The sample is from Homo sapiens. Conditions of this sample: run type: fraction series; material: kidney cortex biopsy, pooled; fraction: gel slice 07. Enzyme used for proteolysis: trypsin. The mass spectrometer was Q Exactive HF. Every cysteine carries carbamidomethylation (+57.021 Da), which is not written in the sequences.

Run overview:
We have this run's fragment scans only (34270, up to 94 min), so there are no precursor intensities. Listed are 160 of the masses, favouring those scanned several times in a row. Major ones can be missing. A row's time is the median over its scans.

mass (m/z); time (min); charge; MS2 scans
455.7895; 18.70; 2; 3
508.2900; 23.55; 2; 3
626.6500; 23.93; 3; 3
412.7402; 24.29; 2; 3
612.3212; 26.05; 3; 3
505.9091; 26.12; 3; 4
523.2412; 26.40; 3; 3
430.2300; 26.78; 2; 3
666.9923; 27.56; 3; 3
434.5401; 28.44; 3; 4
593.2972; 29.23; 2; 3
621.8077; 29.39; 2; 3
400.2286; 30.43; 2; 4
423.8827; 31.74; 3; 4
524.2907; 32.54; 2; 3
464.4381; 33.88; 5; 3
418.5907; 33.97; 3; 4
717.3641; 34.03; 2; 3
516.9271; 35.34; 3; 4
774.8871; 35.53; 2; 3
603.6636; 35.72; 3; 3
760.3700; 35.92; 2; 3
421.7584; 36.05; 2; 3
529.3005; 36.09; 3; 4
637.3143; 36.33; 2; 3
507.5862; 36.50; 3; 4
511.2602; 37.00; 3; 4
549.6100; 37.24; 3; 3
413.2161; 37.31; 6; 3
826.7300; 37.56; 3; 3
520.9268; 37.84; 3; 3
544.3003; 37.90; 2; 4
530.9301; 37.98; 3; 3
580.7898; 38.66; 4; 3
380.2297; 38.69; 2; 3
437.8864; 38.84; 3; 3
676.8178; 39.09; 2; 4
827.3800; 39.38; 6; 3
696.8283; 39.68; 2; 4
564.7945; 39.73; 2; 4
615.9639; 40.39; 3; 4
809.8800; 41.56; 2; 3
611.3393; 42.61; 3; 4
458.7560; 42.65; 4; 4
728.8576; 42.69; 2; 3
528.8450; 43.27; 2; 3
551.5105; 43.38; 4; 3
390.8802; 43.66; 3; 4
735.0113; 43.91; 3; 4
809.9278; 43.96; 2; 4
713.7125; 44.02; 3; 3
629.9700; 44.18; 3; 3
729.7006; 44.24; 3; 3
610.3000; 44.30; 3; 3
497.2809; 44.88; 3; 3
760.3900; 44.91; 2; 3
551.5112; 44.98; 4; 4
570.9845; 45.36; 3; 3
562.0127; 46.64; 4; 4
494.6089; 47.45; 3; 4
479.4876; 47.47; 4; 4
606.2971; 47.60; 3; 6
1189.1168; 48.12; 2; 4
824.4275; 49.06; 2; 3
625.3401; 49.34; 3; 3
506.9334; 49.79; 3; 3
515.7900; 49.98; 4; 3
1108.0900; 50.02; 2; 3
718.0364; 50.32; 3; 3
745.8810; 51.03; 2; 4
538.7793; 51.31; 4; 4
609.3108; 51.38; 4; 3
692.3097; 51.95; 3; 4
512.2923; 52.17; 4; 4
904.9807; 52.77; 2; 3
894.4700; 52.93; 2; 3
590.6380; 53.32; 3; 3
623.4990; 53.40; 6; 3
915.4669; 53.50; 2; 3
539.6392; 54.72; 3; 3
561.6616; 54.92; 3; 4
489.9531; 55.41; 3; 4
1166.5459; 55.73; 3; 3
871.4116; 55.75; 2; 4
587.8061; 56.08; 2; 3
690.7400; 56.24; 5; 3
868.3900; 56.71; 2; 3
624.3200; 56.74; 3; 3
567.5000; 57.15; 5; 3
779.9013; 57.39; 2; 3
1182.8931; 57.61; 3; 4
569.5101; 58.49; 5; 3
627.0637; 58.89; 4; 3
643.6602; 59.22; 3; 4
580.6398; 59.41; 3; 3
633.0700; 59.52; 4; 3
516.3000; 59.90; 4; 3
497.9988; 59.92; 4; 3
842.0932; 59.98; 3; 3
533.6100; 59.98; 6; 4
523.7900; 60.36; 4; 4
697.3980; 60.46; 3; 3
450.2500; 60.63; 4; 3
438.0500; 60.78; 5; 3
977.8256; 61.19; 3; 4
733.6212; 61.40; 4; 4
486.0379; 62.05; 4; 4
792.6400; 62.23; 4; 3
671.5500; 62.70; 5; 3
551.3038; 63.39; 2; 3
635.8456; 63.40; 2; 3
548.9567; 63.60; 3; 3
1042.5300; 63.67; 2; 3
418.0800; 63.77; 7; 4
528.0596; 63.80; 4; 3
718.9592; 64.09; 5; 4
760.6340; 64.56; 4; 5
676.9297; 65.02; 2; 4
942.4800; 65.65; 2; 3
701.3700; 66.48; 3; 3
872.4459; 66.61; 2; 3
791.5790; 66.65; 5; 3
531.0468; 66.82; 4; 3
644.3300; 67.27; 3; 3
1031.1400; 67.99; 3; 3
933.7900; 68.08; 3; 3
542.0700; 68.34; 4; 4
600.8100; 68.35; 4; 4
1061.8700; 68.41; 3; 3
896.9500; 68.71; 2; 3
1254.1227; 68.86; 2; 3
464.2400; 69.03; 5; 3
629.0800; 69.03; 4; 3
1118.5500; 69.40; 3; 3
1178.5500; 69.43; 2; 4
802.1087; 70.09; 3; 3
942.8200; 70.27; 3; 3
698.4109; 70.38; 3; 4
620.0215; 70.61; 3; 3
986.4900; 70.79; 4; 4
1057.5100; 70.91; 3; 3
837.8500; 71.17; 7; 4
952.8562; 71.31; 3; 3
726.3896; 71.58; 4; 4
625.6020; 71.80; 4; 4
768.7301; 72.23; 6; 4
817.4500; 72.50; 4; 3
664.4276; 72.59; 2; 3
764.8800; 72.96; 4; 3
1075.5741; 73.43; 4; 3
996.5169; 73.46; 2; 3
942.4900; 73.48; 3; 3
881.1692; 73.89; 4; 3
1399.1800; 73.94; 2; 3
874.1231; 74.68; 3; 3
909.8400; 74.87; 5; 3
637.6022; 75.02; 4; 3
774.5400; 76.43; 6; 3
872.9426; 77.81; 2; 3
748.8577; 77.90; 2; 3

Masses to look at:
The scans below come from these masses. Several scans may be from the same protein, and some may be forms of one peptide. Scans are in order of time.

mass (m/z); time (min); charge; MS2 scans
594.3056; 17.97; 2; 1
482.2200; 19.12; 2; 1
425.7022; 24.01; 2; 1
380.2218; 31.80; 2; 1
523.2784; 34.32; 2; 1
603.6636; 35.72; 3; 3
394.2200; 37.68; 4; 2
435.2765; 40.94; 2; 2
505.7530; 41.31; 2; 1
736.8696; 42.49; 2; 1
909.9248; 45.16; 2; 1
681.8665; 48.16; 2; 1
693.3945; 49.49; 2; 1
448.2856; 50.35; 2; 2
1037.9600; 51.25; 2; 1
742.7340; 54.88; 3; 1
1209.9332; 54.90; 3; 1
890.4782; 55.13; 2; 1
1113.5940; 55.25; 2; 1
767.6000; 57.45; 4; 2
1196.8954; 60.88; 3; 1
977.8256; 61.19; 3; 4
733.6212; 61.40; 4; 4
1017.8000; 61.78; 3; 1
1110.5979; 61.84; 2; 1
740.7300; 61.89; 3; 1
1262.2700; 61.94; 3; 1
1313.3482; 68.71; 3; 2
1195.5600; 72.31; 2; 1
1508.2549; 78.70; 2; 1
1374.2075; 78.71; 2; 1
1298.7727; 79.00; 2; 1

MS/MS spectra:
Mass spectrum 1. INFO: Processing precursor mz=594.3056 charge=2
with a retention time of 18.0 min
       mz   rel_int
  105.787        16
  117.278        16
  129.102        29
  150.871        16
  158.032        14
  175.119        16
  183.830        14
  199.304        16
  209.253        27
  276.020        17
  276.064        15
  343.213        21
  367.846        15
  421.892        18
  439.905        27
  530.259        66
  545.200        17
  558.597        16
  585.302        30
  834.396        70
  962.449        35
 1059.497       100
Putative peptide: KPQSSSTEPAR (confidence 0.99)
From: Hepatoma-derived growth factor-related protein 2 (HDGFL2, Q7Z4V5)
Ions assigned:
175.119,y1
343.213,y3
530.259,y10++
585.302,precursor-H2O++
834.396,y8
962.449,y9
1059.497,y10

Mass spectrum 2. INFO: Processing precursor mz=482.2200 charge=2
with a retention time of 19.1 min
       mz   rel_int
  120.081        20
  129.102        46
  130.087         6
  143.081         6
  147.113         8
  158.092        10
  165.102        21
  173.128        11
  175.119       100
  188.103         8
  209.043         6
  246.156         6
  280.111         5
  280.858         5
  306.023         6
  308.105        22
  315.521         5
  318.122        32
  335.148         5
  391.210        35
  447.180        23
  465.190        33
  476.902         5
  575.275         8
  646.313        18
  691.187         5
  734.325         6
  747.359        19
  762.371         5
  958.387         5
Putative peptide: WMAEAEAR (confidence 0.98)
From: POU domain, class 6, transcription factor 2 (POU6F2, P78424)
Ions assigned:
158.092,y1-NH3
175.119,y1
246.156,y2
318.122,b2
575.275,y5
646.313,y6

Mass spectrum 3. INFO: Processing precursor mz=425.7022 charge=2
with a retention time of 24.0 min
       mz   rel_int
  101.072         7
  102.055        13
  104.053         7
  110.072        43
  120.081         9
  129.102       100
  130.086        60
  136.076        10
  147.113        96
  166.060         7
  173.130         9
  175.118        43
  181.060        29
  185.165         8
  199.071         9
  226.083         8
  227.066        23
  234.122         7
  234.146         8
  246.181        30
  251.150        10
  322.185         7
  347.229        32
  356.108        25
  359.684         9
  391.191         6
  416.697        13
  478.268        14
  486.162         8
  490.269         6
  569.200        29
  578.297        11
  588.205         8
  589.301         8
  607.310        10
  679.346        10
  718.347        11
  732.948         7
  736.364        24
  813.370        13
Putative peptide: QDEMTVK (confidence 0.95)
From: L-fucose kinase (FCSK, Q8N0W3)
Ions assigned:
101.072,a1
102.055,Imm-E
104.053,Imm-M
129.102,y1-H2O
130.086,y1-NH3
147.113,y1
226.083,b2-H2O
227.066,b2-NH3
246.181,y2
347.229,y3
356.108,b3-NH3
416.697,precursor-H2O++
478.268,y4
486.162,b4-H2O
589.301,y5-H2O
607.310,y5

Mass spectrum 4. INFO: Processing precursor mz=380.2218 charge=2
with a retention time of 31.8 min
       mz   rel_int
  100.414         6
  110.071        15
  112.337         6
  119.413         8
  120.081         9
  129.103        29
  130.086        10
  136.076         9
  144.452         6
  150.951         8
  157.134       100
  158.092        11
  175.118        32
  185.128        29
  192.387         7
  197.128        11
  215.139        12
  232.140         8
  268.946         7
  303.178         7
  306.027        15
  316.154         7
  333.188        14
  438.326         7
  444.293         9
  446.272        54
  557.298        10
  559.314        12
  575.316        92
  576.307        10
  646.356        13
Putative peptide: ALELTGR (confidence 0.80) or LAELTGR (confidence 0.05)
More than one peptide fits the precursor and some of the fragments.
From: Helicase MOV-10 (MOV10, Q9HCE1), if the peptide is right
Ions assigned, taking the likeliest candidate:
157.134,a2
158.092,y1-NH3
175.118,y1
185.128,b2
197.128,internal-LT-H2O
215.139,internal-LT
232.140,y2
333.188,y3
446.272,y4
557.298,y5-H2O
575.316,y5

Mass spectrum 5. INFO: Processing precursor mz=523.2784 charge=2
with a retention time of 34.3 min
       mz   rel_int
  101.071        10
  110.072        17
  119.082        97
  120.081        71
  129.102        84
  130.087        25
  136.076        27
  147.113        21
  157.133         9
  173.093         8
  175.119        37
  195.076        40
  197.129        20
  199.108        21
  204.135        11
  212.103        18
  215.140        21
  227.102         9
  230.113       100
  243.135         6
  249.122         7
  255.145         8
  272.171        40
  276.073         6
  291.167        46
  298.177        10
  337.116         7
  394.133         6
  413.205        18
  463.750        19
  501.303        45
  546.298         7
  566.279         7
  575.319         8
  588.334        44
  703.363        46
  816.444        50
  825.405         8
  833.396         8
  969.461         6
Putative peptide: TQIDSPLSGK (confidence 0.99)
From: Vascular cell adhesion protein 1 (VCAM1, P19320)
Ions assigned:
101.071,Imm-Q
129.102,y1-H2O
130.087,y1-NH3
147.113,y1
204.135,y2
212.103,b2-H2O
230.113,b2
291.167,y3
298.177,internal-SPL
413.205,internal-IDSP
463.750,y9-H2O++
501.303,y5
588.334,y6
703.363,y7
816.444,y8
825.405,b8-NH3

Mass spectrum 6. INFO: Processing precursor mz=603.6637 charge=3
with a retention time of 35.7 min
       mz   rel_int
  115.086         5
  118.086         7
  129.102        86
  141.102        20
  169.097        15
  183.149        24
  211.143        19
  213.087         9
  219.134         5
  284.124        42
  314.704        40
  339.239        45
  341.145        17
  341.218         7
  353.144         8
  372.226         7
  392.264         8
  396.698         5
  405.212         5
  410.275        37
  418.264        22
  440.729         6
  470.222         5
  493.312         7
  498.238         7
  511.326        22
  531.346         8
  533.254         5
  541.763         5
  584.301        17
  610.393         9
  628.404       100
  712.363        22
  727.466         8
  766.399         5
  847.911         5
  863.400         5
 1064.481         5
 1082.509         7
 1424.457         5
Putative peptide: KILKQDFETLSQETK selected as M+1 (confidence 0.55)
From: Early endosome antigen 1 (EEA1, Q15075), if the peptide is right
Ions assigned:
129.102,y1-H2O
533.254,y9-NH3++
541.763,y9++

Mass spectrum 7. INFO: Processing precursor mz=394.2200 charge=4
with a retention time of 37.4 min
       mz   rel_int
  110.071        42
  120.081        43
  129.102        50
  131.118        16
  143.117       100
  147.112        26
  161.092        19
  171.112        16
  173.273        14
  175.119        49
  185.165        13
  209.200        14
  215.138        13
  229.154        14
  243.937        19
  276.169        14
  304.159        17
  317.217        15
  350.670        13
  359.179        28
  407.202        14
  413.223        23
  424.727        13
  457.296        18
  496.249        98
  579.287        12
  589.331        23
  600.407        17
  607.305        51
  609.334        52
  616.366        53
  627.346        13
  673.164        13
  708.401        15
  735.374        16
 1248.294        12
Putative peptide: ELRDLVLQGHHTR (confidence 0.99)
From: L-fucose kinase (FCSK, Q8N0W3)
Ions assigned:
110.071,Imm-H
175.119,y1
215.138,a2
276.169,y2
304.159,y5++
359.179,y6-H2O++
413.223,y3
424.727,y7++
496.249,b4-H2O
607.305,y5
609.334,b5-H2O
627.346,b5
708.401,b6-H2O
735.374,y6

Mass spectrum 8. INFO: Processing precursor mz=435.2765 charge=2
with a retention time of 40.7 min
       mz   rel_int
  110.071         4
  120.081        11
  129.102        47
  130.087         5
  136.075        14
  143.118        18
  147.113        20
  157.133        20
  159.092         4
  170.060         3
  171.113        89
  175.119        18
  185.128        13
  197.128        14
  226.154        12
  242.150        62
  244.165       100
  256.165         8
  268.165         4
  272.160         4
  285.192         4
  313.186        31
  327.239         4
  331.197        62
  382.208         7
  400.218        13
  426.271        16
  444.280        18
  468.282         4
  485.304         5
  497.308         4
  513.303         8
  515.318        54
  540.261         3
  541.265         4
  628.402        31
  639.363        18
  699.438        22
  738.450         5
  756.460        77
Putative peptide: LGALALSPK (confidence 0.99)
From: Cadherin-16 (CDH16, O75309)
Ions assigned:
129.102,y1-H2O
130.087,y1-NH3
143.118,a2
147.113,y1
157.133,internal-AL-CO
171.113,b2
185.128,internal-AL
226.154,y2-H2O
242.150,b3
244.165,y2
256.165,internal-ALA
272.160,internal-ALS
313.186,y3-H2O
331.197,y3
426.271,b5
444.280,y4
497.308,y5-H2O
515.318,y5
628.402,y6
699.438,y7
738.450,y8-H2O
756.460,y8

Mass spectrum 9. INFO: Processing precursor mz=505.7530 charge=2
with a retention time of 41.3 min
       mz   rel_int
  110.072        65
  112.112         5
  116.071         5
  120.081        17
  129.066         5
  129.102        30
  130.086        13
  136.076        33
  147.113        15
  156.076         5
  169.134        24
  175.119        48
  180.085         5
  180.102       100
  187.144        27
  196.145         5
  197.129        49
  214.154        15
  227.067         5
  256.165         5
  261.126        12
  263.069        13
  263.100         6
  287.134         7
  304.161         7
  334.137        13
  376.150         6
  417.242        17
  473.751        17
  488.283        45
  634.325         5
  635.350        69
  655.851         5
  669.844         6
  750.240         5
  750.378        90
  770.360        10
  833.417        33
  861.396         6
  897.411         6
Putative peptide: LM[Oxidation]DFAIER (confidence 0.99)
From: Cadherin-16 (CDH16, O75309)
Ions assigned:
120.081,Imm-F
175.119,y1
197.129,b2-CH4SO
261.126,b2
287.134,y2-NH3
304.161,y2
334.137,internal-DFA
376.150,b3
417.242,y3
473.751,precursor-CH4SO++
488.283,y4
635.350,y5
750.378,y6
833.417,y7-CH4SO
897.411,y7

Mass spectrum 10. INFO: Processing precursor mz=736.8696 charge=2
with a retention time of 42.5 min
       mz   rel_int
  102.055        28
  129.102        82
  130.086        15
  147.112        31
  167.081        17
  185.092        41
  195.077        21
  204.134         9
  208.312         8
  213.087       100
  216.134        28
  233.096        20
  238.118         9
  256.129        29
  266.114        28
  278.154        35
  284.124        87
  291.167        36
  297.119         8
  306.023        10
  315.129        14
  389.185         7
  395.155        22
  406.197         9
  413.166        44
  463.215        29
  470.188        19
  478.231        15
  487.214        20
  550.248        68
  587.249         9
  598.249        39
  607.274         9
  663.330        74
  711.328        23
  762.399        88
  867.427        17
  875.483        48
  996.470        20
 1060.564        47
Putative peptide: [Delta:H(2)C(2)]-EGAEGQIVLSGDSGK (confidence 0.90)
From: Cadherin-16 (CDH16, O75309)
Ions assigned:
102.055,Imm-E
129.102,y1-H2O
130.086,y1-NH3
147.112,y1
185.092,a2
195.077,b2-H2O
204.134,y2
213.087,b2
256.129,a3
266.114,b3-H2O
284.124,b3
291.167,y3
297.119,internal-EGQ-H2O
315.129,internal-EGQ
395.155,b4-H2O
406.197,y4
413.166,b4
463.215,y5
470.188,b5
550.248,y6
598.249,b6
663.330,y7
711.328,b7
762.399,y8
875.483,y9
1060.564,y11

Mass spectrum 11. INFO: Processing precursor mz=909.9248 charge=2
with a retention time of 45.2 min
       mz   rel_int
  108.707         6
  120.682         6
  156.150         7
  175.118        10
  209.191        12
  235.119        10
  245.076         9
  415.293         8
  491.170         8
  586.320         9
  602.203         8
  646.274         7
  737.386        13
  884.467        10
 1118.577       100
Putative peptide: DENDQVPHFSQAIYR (confidence 0.90)
From: Cadherin-16 (CDH16, O75309)
Ions assigned:
175.118,y1
235.119,internal-PH
245.076,b2
602.203,b5
737.386,y6
884.467,y7
1118.577,y9

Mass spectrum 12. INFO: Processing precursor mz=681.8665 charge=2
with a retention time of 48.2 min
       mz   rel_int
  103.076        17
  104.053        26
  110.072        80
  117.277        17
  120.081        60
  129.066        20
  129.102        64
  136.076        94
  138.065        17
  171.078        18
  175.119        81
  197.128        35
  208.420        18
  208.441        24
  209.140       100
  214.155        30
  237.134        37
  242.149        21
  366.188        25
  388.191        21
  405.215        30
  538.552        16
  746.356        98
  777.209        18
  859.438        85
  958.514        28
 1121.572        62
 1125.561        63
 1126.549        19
Putative peptide: QLYVLGSPAMQR (confidence 0.90)
From: Ubiquitin-like modifier-activating enzyme 7 (UBA7, P41226)
Ions assigned:
104.053,Imm-M
136.076,Imm-Y
175.119,y1
214.155,a2
242.149,b2
388.191,b3-NH3
405.215,b3
746.356,y7
859.438,y8
958.514,y9
1121.572,y10

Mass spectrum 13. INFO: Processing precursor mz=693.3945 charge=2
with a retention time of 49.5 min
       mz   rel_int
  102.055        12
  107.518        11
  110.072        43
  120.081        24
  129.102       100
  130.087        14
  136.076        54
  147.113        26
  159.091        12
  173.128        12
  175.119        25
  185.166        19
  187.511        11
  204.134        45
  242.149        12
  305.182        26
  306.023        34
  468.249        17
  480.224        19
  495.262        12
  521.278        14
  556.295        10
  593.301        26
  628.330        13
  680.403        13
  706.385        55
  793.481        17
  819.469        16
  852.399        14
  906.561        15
Putative peptide: LNDHLLLVYTGK (confidence 0.99)
From: L-fucose kinase (FCSK, Q8N0W3)
Ions assigned:
110.072,Imm-H
129.102,y1-H2O
130.087,y1-NH3
136.076,Imm-Y
147.113,y1
204.134,y2
305.182,y3
468.249,y4
480.224,b4
593.301,b5
628.330,y11-NH3++
680.403,y6
706.385,b6
793.481,y7
819.469,b7
906.561,y8

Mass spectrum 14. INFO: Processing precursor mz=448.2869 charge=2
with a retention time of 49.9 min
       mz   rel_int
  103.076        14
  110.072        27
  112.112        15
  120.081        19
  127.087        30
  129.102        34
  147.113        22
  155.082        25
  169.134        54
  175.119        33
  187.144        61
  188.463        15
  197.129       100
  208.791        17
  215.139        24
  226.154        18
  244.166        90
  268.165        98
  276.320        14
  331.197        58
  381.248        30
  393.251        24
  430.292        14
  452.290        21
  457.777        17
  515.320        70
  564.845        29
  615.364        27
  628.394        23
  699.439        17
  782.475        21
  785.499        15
Relative to scan 8, the neutral mass is about 26.02 Da heavier. The peaks in common include that scan's y1, y2, y3, y5, y6 and y7. Shifted by that mass: that scan's b2 to 197.129, b3 to 268.165, b5 to 452.290.
Putative peptide: [Delta:H(2)C(2)]-LGALALSPK (confidence 0.80)
From: Cadherin-16 (CDH16, O75309), if the peptide is right
Ions assigned:
112.112,a1
129.102,y1-H2O
147.113,y1
169.134,a2
197.129,b2
226.154,y2-H2O
244.166,y2
268.165,b3
331.197,y3
381.248,b4
452.290,b5
515.320,y5
628.394,y6
699.439,y7

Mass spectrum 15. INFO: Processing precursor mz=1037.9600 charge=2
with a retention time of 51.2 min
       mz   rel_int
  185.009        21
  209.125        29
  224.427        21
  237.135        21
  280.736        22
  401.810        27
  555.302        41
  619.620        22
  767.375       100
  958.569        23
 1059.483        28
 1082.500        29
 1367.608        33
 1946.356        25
Putative peptide: GDTEGTFGLDWEPDSGHVR (confidence 0.60)
From: Cadherin-16 (CDH16, O75309), if the peptide is right
Ions assigned:
237.135,internal-HV
555.302,y5
767.375,y7
1082.500,y9
1367.608,y12

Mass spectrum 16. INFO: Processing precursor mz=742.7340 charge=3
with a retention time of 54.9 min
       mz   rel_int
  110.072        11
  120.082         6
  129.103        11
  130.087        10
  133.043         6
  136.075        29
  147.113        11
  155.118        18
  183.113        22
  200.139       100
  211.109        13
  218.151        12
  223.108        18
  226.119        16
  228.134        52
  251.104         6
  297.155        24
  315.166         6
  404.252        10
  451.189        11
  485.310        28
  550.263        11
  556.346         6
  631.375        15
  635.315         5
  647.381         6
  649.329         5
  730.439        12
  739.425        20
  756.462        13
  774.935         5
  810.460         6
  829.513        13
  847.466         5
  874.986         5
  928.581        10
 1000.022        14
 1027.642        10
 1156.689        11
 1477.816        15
Putative peptide: NLSYEAAPSHEVVVVVQSVAK (confidence 0.99)
From: Cadherin-16 (CDH16, O75309)
Ions assigned:
110.072,Imm-H
129.103,y1-H2O
130.087,y1-NH3
136.075,Imm-Y
147.113,y1
200.139,a2
211.109,b2-NH3
218.151,y2
223.108,internal-SY-CO
228.134,b2
251.104,internal-SY
297.155,b3-H2O
315.166,b3
404.252,y4
550.263,internal-PSHEV
631.375,y6
647.381,y12++
649.329,internal-PSHEVV
730.439,y7
739.425,y14++
774.935,y15++
810.460,y16++
829.513,y8
874.986,y17++
928.581,y9
1000.022,y19++
1027.642,y10
1156.689,y11
1477.816,y14

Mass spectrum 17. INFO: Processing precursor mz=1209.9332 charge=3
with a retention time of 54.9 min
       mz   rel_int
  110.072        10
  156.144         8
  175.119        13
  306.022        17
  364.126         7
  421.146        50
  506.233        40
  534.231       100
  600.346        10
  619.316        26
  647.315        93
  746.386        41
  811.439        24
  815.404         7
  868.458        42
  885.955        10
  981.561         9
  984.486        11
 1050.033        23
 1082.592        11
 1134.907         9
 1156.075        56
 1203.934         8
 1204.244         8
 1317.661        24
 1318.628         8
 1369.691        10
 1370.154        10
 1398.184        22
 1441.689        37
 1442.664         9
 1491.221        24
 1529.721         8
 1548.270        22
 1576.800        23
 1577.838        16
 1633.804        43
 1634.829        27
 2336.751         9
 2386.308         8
Putative peptide: [Gln->pyro-Glu]-QDHGLIVSGPSKDPDLASGHGPYSFTLGPNPTVQR (confidence 0.99)
From: Cadherin-16 (CDH16, O75309)
Ions assigned:
110.072,Imm-H
175.119,y1
364.126,b3
421.146,b4
506.233,a5
534.231,b5
600.346,y5
619.316,a6
647.315,b6
746.386,b7
811.439,y7
815.404,b8-H2O
868.458,y8
885.955,y16++
981.561,y9
984.486,y19-H2O++
1050.033,y20++
1082.592,y10
1156.075,y22++
1203.934,precursor-H2O+++
1204.244,precursor-NH3+++
1317.661,b13
1369.691,y26++
1398.184,y27++
1441.689,y28++
1491.221,y29++
1529.721,b15
1576.800,y14
1633.804,y15

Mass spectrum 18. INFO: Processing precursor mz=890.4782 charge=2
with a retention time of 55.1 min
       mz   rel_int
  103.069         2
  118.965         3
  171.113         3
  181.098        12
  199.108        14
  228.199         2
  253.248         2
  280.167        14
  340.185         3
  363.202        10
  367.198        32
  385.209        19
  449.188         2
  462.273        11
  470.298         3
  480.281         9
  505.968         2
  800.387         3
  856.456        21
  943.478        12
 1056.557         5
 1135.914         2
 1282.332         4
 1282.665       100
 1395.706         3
Putative peptide: PTVSIPELSPPGTEVTR (confidence 0.90)
From: Cadherin-16 (CDH16, O75309)
Ions assigned:
171.113,a2
181.098,b2-H2O
199.108,b2
280.167,b3-H2O
340.185,internal-IPE
367.198,b4-H2O
385.209,b4
480.281,b5-H2O
856.456,y8
943.478,y9
1056.557,y10
1282.665,y12

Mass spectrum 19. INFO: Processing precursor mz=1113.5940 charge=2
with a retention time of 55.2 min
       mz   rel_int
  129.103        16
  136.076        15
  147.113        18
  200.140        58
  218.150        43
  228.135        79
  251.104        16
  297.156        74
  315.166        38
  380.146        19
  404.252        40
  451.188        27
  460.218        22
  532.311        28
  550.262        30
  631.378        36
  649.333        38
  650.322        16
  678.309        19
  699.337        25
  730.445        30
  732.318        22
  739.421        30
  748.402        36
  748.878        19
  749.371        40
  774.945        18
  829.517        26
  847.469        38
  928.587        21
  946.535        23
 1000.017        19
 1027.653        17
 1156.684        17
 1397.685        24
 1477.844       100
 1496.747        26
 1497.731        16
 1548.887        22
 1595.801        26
Same neutral mass as scan 16, at another charge and at about the same time. Recurring here: that scan's y8, y9, y10, y11, y14, y14++, y15++ and y19++.
Putative peptide: NLSYEAAPSHEVVVVVQSVAK (confidence 0.99)
From: Cadherin-16 (CDH16, O75309)
Ions assigned:
129.103,y1-H2O
136.076,Imm-Y
147.113,y1
200.140,a2
218.150,y2
228.135,b2
251.104,internal-SY
297.156,b3-H2O
315.166,b3
380.146,internal-SYE
404.252,y4
460.218,b4-H2O
532.311,y5
550.262,internal-PSHEV
631.378,y6
649.333,internal-PSHEVV
678.309,b6
699.337,b13++
730.445,y7
732.318,b7-NH3
739.421,y14++
748.878,b14++
774.945,y15++
829.517,y8
928.587,y9
1000.017,y19++
1027.653,y10
1156.684,y11
1397.685,b13
1477.844,y14
1496.747,b14
1548.887,y15
1595.801,b15

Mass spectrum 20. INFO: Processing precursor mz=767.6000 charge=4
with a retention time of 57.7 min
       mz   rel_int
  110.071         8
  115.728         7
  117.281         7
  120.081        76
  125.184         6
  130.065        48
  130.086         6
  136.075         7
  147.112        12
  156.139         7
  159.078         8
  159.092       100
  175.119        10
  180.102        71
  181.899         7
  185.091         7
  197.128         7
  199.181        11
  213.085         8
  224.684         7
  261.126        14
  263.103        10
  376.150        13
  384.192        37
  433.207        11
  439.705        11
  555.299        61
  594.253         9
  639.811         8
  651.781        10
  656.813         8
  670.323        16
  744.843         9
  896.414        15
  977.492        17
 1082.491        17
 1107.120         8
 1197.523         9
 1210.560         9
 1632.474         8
Putative peptide: LM[Oxidation]DFAIERGDTEGTFGLDWEPDSGHVR selected as M+1 (confidence 0.90)
From: Cadherin-16 (CDH16, O75309)
Ions assigned:
110.071,Imm-H
120.081,Imm-F
159.092,Imm-W
175.119,y1
185.091,internal-PD-CO
197.128,b2-CH4SO
213.085,internal-PD
261.126,b2
263.103,internal-DF
376.150,b3
384.192,y7++
433.207,internal-FGLD
439.705,y8-H2O++
555.299,y5
594.253,b5
670.323,y6
896.414,y8
1082.491,y9
1197.523,y10

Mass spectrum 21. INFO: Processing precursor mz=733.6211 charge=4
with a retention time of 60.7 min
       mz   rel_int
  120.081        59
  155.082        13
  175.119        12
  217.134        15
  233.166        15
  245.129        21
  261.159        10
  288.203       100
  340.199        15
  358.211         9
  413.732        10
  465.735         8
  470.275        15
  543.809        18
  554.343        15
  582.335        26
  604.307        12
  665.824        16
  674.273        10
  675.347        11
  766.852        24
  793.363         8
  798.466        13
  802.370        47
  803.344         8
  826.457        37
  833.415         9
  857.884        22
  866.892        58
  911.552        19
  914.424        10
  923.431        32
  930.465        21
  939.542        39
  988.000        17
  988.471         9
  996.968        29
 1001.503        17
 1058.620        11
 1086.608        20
Putative peptide: GTRPGIPFLFLEASDRDEPGTANSDLR (confidence 0.99)
From: Cadherin-16 (CDH16, O75309)
Ions assigned:
120.081,Imm-F
155.082,internal-PG
175.119,y1
217.134,internal-PF-CO
233.166,internal-FL-CO
245.129,internal-PF
261.159,internal-FL
288.203,y2
340.199,b7++
358.211,internal-IPF
413.732,b8++
465.735,y9++
470.275,b9++
543.809,b10++
554.343,a6
582.335,b6
604.307,y5
665.824,y12++
675.347,y6
766.852,y14++
793.363,y15-H2O++
798.466,a8
802.370,y15++
826.457,b8
833.415,y8
857.884,y16-H2O++
866.892,y16++
911.552,a9
914.424,y17-H2O++
923.431,y17++
930.465,y9
939.542,b9
996.968,y18++
1001.503,b18++
1058.620,a10
1086.608,b10

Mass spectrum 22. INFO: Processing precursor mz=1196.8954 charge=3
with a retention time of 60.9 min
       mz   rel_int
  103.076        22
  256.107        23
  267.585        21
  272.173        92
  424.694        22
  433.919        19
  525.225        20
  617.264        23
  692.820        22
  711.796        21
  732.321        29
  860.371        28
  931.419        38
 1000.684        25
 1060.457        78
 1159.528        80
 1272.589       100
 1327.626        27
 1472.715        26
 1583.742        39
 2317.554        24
Putative peptide: unassigned

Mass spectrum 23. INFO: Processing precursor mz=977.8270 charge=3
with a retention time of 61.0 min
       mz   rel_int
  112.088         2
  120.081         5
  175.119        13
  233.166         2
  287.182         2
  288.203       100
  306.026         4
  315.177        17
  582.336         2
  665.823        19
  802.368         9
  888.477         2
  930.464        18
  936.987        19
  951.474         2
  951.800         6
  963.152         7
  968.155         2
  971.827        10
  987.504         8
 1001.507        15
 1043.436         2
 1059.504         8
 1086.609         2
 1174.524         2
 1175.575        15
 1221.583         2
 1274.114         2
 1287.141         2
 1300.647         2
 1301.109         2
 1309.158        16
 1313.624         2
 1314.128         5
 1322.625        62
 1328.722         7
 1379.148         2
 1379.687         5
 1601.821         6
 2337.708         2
Same neutral mass as scan 21, at another charge and at about the same time. Recurring here: that scan's b6, b10, b18++, y1, y2, y9, y12++ and y15++.
Putative peptide: GTRPGIPFLFLEASDRDEPGTANSDLR (confidence 0.90)
From: Cadherin-16 (CDH16, O75309)
Ions assigned:
112.088,Imm-R-NH3
120.081,Imm-F
175.119,y1
287.182,a3
288.203,y2
315.177,b3
582.336,b6
665.823,y12++
802.368,y15++
930.464,y9
936.987,b17++
971.827,precursor-H2O+++
1001.507,b18++
1059.504,y10
1086.609,b10
1174.524,y11
1175.575,y21++
1300.647,y24-NH3++
1309.158,y24++
1313.624,y12-NH3
1314.128,b25-NH3++
1322.625,b25++
1328.722,b12
1601.821,b15

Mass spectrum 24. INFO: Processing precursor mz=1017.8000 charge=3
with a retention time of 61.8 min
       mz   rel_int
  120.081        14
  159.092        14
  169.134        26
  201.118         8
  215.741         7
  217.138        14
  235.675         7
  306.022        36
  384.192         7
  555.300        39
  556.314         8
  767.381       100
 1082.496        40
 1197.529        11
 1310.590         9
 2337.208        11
Putative peptide: LMDFAIERGDTEGTFGLDWEPDSGHVR selected as M+1 (confidence 0.60)
From: Cadherin-16 (CDH16, O75309), if the peptide is right
Ions assigned:
120.081,Imm-F
159.092,Imm-W
217.138,a2
384.192,y7++
555.300,y5
767.381,y7
1082.496,y9
1197.529,y10

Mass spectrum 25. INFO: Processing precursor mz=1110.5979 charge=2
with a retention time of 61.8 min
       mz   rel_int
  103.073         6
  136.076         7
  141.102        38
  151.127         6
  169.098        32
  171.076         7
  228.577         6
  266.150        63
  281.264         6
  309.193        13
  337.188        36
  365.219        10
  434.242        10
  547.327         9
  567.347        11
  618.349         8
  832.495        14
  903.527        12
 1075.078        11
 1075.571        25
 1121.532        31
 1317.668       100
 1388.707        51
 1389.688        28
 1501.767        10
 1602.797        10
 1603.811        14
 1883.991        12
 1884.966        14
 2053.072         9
Putative peptide: APPAPALTLAPVPSQYLCTPR (confidence 0.99)
From: Cadherin-16 (CDH16, O75309)
Ions assigned:
136.076,Imm-Y
141.102,a2
169.098,b2
266.150,b3
309.193,a4
337.188,b4
365.219,internal-APVP
434.242,b5
547.327,internal-PPAPAL
567.347,internal-PALTLA
618.349,b7
832.495,b9
903.527,b10
1075.078,y20++
1075.571,y20++ isotope
1121.532,y9
1317.668,y11
1388.707,y12
1501.767,y13
1883.991,y17

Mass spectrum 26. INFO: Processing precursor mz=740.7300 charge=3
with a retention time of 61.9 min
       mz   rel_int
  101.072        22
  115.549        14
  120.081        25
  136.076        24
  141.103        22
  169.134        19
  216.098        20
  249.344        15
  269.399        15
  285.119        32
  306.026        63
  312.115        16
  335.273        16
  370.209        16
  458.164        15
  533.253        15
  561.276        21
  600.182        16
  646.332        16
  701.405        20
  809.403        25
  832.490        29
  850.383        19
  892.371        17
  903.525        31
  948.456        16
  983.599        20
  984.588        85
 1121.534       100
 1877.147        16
Same neutral mass as scan 25, in a different charge state and at about the same time. Shared peaks include that scan's b9, b10 and y9.
Putative peptide: APPAPALTLAPVPSQYLCTPR (confidence 0.90)
From: Cadherin-16 (CDH16, O75309)
Ions assigned:
101.072,Imm-Q
136.076,Imm-Y
141.103,a2
533.253,y4
561.276,y9++
646.332,y5
701.405,b8-H2O
809.403,y6
832.490,b9
903.525,b10
1121.534,y9

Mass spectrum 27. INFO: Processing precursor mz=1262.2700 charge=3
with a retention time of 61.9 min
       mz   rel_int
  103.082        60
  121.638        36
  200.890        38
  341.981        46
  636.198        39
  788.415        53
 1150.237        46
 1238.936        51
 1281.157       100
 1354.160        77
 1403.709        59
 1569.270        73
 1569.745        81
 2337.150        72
Putative peptide: STEESLSEDVFTESELSPIREELVSSDELRQDK selected as M+1 (confidence 0.60)
From: Oxidation resistance protein 1 (OXR1, Q8N573), if the peptide is right
Ions assigned:
788.415,y6
1354.160,b24++
1403.709,y24++
1569.270,y27++

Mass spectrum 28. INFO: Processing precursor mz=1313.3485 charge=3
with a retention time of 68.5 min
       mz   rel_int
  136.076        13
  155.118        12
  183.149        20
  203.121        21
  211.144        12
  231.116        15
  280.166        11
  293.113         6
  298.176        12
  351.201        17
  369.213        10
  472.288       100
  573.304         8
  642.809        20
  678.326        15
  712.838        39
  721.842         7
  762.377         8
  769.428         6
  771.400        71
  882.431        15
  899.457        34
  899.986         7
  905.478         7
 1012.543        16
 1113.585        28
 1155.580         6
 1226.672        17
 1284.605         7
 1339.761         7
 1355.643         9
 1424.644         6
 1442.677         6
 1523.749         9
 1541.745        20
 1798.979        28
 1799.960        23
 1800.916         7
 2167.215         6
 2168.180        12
Putative peptide: VMPPPKLDQESYEASVPISAPAGSFLLTIQPSDPISR (confidence 0.90)
From: Cadherin-16 (CDH16, O75309)
Ions assigned:
136.076,Imm-Y
183.149,internal-PI-CO
203.121,a2
211.144,internal-PI
231.116,b2
280.166,internal-PIS-H2O
293.113,internal-YE
298.176,internal-PIS
369.213,internal-PISA
472.288,y4
573.304,internal-PAGSFL
771.400,y7
882.431,y8-NH3
899.457,y8
899.986,y17++
1012.543,y9
1113.585,y10
1226.672,y11
1339.761,y12
1798.979,y17

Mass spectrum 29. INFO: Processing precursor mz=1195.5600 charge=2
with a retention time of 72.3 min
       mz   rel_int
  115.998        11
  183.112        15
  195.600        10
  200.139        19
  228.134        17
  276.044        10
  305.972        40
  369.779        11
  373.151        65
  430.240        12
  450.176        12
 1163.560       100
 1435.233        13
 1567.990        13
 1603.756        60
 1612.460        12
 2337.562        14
Putative peptide: AWDLWDPETLPAEYCLPSAR (confidence 0.60)
From: L-fucose kinase (FCSK, Q8N0W3), if the peptide is right
Ions assigned:
373.151,b3
430.240,y4
1163.560,y10
1603.756,y14

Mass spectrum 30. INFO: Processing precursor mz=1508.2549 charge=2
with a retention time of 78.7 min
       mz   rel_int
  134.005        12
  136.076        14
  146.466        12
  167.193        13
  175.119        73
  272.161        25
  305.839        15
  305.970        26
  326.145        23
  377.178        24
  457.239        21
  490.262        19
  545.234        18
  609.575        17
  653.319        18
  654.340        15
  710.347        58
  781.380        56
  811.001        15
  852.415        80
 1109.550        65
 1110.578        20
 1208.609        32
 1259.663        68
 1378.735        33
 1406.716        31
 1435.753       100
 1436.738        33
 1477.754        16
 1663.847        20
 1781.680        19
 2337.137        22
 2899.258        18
Putative peptide: GQSALVGSSYMSALEVGGLVGSIAAGYLSDR (confidence 0.90)
From: Glucose-6-phosphate exchanger SLC37A4 (SLC37A4, O43826)
Ions assigned:
136.076,Imm-Y
175.119,y1
272.161,internal-SAL
326.145,b4-H2O
377.178,y3
457.239,b5
490.262,y4
653.319,y5
710.347,y6
781.380,y7
852.415,y8
1109.550,y11
1208.609,y12
1378.735,y14
1406.716,y29-H2O++
1435.753,y15
1663.847,y17

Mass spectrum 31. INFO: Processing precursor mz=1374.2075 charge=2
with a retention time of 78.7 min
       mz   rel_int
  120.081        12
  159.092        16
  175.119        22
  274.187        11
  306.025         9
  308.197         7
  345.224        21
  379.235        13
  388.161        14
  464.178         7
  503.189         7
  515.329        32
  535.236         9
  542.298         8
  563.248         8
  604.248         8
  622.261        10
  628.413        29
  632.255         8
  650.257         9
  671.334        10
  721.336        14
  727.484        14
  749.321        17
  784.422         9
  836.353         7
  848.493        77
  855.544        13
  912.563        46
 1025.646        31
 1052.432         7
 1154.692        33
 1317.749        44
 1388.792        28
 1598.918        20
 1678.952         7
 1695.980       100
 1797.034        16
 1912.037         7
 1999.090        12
Putative peptide: VDFSGGWSDTPPLAYELGGAVLGLAVR (confidence 0.99)
From: L-fucose kinase (FCSK, Q8N0W3)
Ions assigned:
120.081,Imm-F
159.092,Imm-W
175.119,y1
274.187,y2
308.197,internal-PPL
345.224,y3
379.235,internal-PPLA
388.161,internal-SGGW
515.329,y5
542.298,internal-PPLAY
563.248,b6
628.413,y6
727.484,y7
749.321,b7
836.353,b8
848.493,y17++
855.544,y9
912.563,y10
1025.646,y11
1052.432,b10
1154.692,y12
1317.749,y13
1388.792,y14
1598.918,y16
1678.952,y17-NH3
1695.980,y17
1797.034,y18
1912.037,y19
1999.090,y20

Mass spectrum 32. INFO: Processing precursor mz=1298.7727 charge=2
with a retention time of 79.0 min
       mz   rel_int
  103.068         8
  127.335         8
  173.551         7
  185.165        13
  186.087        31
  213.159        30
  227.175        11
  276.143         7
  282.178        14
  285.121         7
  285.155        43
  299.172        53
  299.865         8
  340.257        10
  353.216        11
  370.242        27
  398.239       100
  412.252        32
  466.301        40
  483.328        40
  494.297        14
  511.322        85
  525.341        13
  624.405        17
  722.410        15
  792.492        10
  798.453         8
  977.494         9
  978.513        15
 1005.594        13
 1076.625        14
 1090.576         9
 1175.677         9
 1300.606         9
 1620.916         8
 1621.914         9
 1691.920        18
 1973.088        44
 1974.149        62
Putative peptide: IVGQIIPAIATTTAAVAGLLGLELYK (confidence 0.90)
From: Ubiquitin-like modifier-activating enzyme 7 (UBA7, P41226)
Ions assigned:
185.165,a2
213.159,b2
282.178,internal-IPA
285.155,internal-VGQ
299.172,internal-GQI
353.216,internal-PAIA
370.242,a4
398.239,b4
412.252,internal-GQII
483.328,a5
494.297,b5-NH3
511.322,b5
624.405,b6
722.410,y6
792.492,b8
1005.594,y9
1076.625,y10
1620.916,y16
1621.914,y16 isotope

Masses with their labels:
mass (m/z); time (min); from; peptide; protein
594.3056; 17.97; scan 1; KPQSSSTEPAR; HDGFL2
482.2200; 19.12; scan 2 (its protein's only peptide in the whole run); WMAEAEAR; POU6F2 (rests on one peptide)
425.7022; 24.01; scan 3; QDEMTVK; FCSK
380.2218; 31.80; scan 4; ALELTGR (uncertain); MOV10, if the peptide is right
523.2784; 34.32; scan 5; TQIDSPLSGK; VCAM1
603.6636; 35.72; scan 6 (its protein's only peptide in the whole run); KILKQDFETLSQETK selected as M+1 (uncertain); EEA1, if the peptide is right (rests on one peptide)
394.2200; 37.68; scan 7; ELRDLVLQGHHTR; FCSK
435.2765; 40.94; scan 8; LGALALSPK; CDH16
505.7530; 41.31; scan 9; LM[Oxidation]DFAIER; CDH16
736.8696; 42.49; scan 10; [Delta:H(2)C(2)]-EGAEGQIVLSGDSGK; CDH16
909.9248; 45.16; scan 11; DENDQVPHFSQAIYR; CDH16
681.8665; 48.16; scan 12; QLYVLGSPAMQR; UBA7
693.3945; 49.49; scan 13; LNDHLLLVYTGK; FCSK
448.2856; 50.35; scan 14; [Delta:H(2)C(2)]-LGALALSPK (uncertain); CDH16, if the peptide is right
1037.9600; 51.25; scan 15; GDTEGTFGLDWEPDSGHVR (uncertain); CDH16, if the peptide is right
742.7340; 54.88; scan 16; NLSYEAAPSHEVVVVVQSVAK; CDH16
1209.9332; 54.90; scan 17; [Gln->pyro-Glu]-QDHGLIVSGPSKDPDLASGHGPYSFTLGPNPTVQR; CDH16
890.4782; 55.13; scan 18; PTVSIPELSPPGTEVTR; CDH16
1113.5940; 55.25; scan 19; NLSYEAAPSHEVVVVVQSVAK; CDH16
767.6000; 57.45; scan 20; LM[Oxidation]DFAIERGDTEGTFGLDWEPDSGHVR selected as M+1; CDH16
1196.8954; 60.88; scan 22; not assigned; -
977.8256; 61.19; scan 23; GTRPGIPFLFLEASDRDEPGTANSDLR; CDH16
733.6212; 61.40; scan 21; GTRPGIPFLFLEASDRDEPGTANSDLR; CDH16
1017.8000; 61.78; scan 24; LMDFAIERGDTEGTFGLDWEPDSGHVR selected as M+1 (uncertain); CDH16, if the peptide is right
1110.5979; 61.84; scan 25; APPAPALTLAPVPSQYLCTPR; CDH16
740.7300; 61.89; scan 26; APPAPALTLAPVPSQYLCTPR; CDH16
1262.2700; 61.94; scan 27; STEESLSEDVFTESELSPIREELVSSDELRQDK selected as M+1 (uncertain); OXR1, if the peptide is right
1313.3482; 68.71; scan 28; VMPPPKLDQESYEASVPISAPAGSFLLTIQPSDPISR; CDH16
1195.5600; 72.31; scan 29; AWDLWDPETLPAEYCLPSAR (uncertain); FCSK, if the peptide is right
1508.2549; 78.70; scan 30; GQSALVGSSYMSALEVGGLVGSIAAGYLSDR; SLC37A4
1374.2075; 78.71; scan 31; VDFSGGWSDTPPLAYELGGAVLGLAVR; FCSK
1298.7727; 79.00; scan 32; IVGQIIPAIATTTAAVAGLLGLELYK; UBA7

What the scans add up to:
- Scans 3, 7, 13 and 31: 4 peptides of L-fucose kinase (FCSK, Q8N0W3). These scans cover residues 416-428, 715-741, 768-774 and 923-934 of its 1084 residues. Scan 29 may belong here too.
- Scans 8, 9, 10, 11, 16, 17, 18, 19, 20, 21, 23, 25, 26 and 28: 11 peptides of Cadherin-16 (CDH16, O75309). These scans cover residues 49-63, 118-132, 138-164, 186-194, 341-357, 485-511, 517-537, 558-594 and 659-714 of its 829 residues. Scans 14, 15 and 24 may belong here too.
- Scans 12 and 32: 2 peptides of Ubiquitin-like modifier-activating enzyme 7 (UBA7, P41226). These scans cover residues 18-29 and 845-870 of its 1012 residues.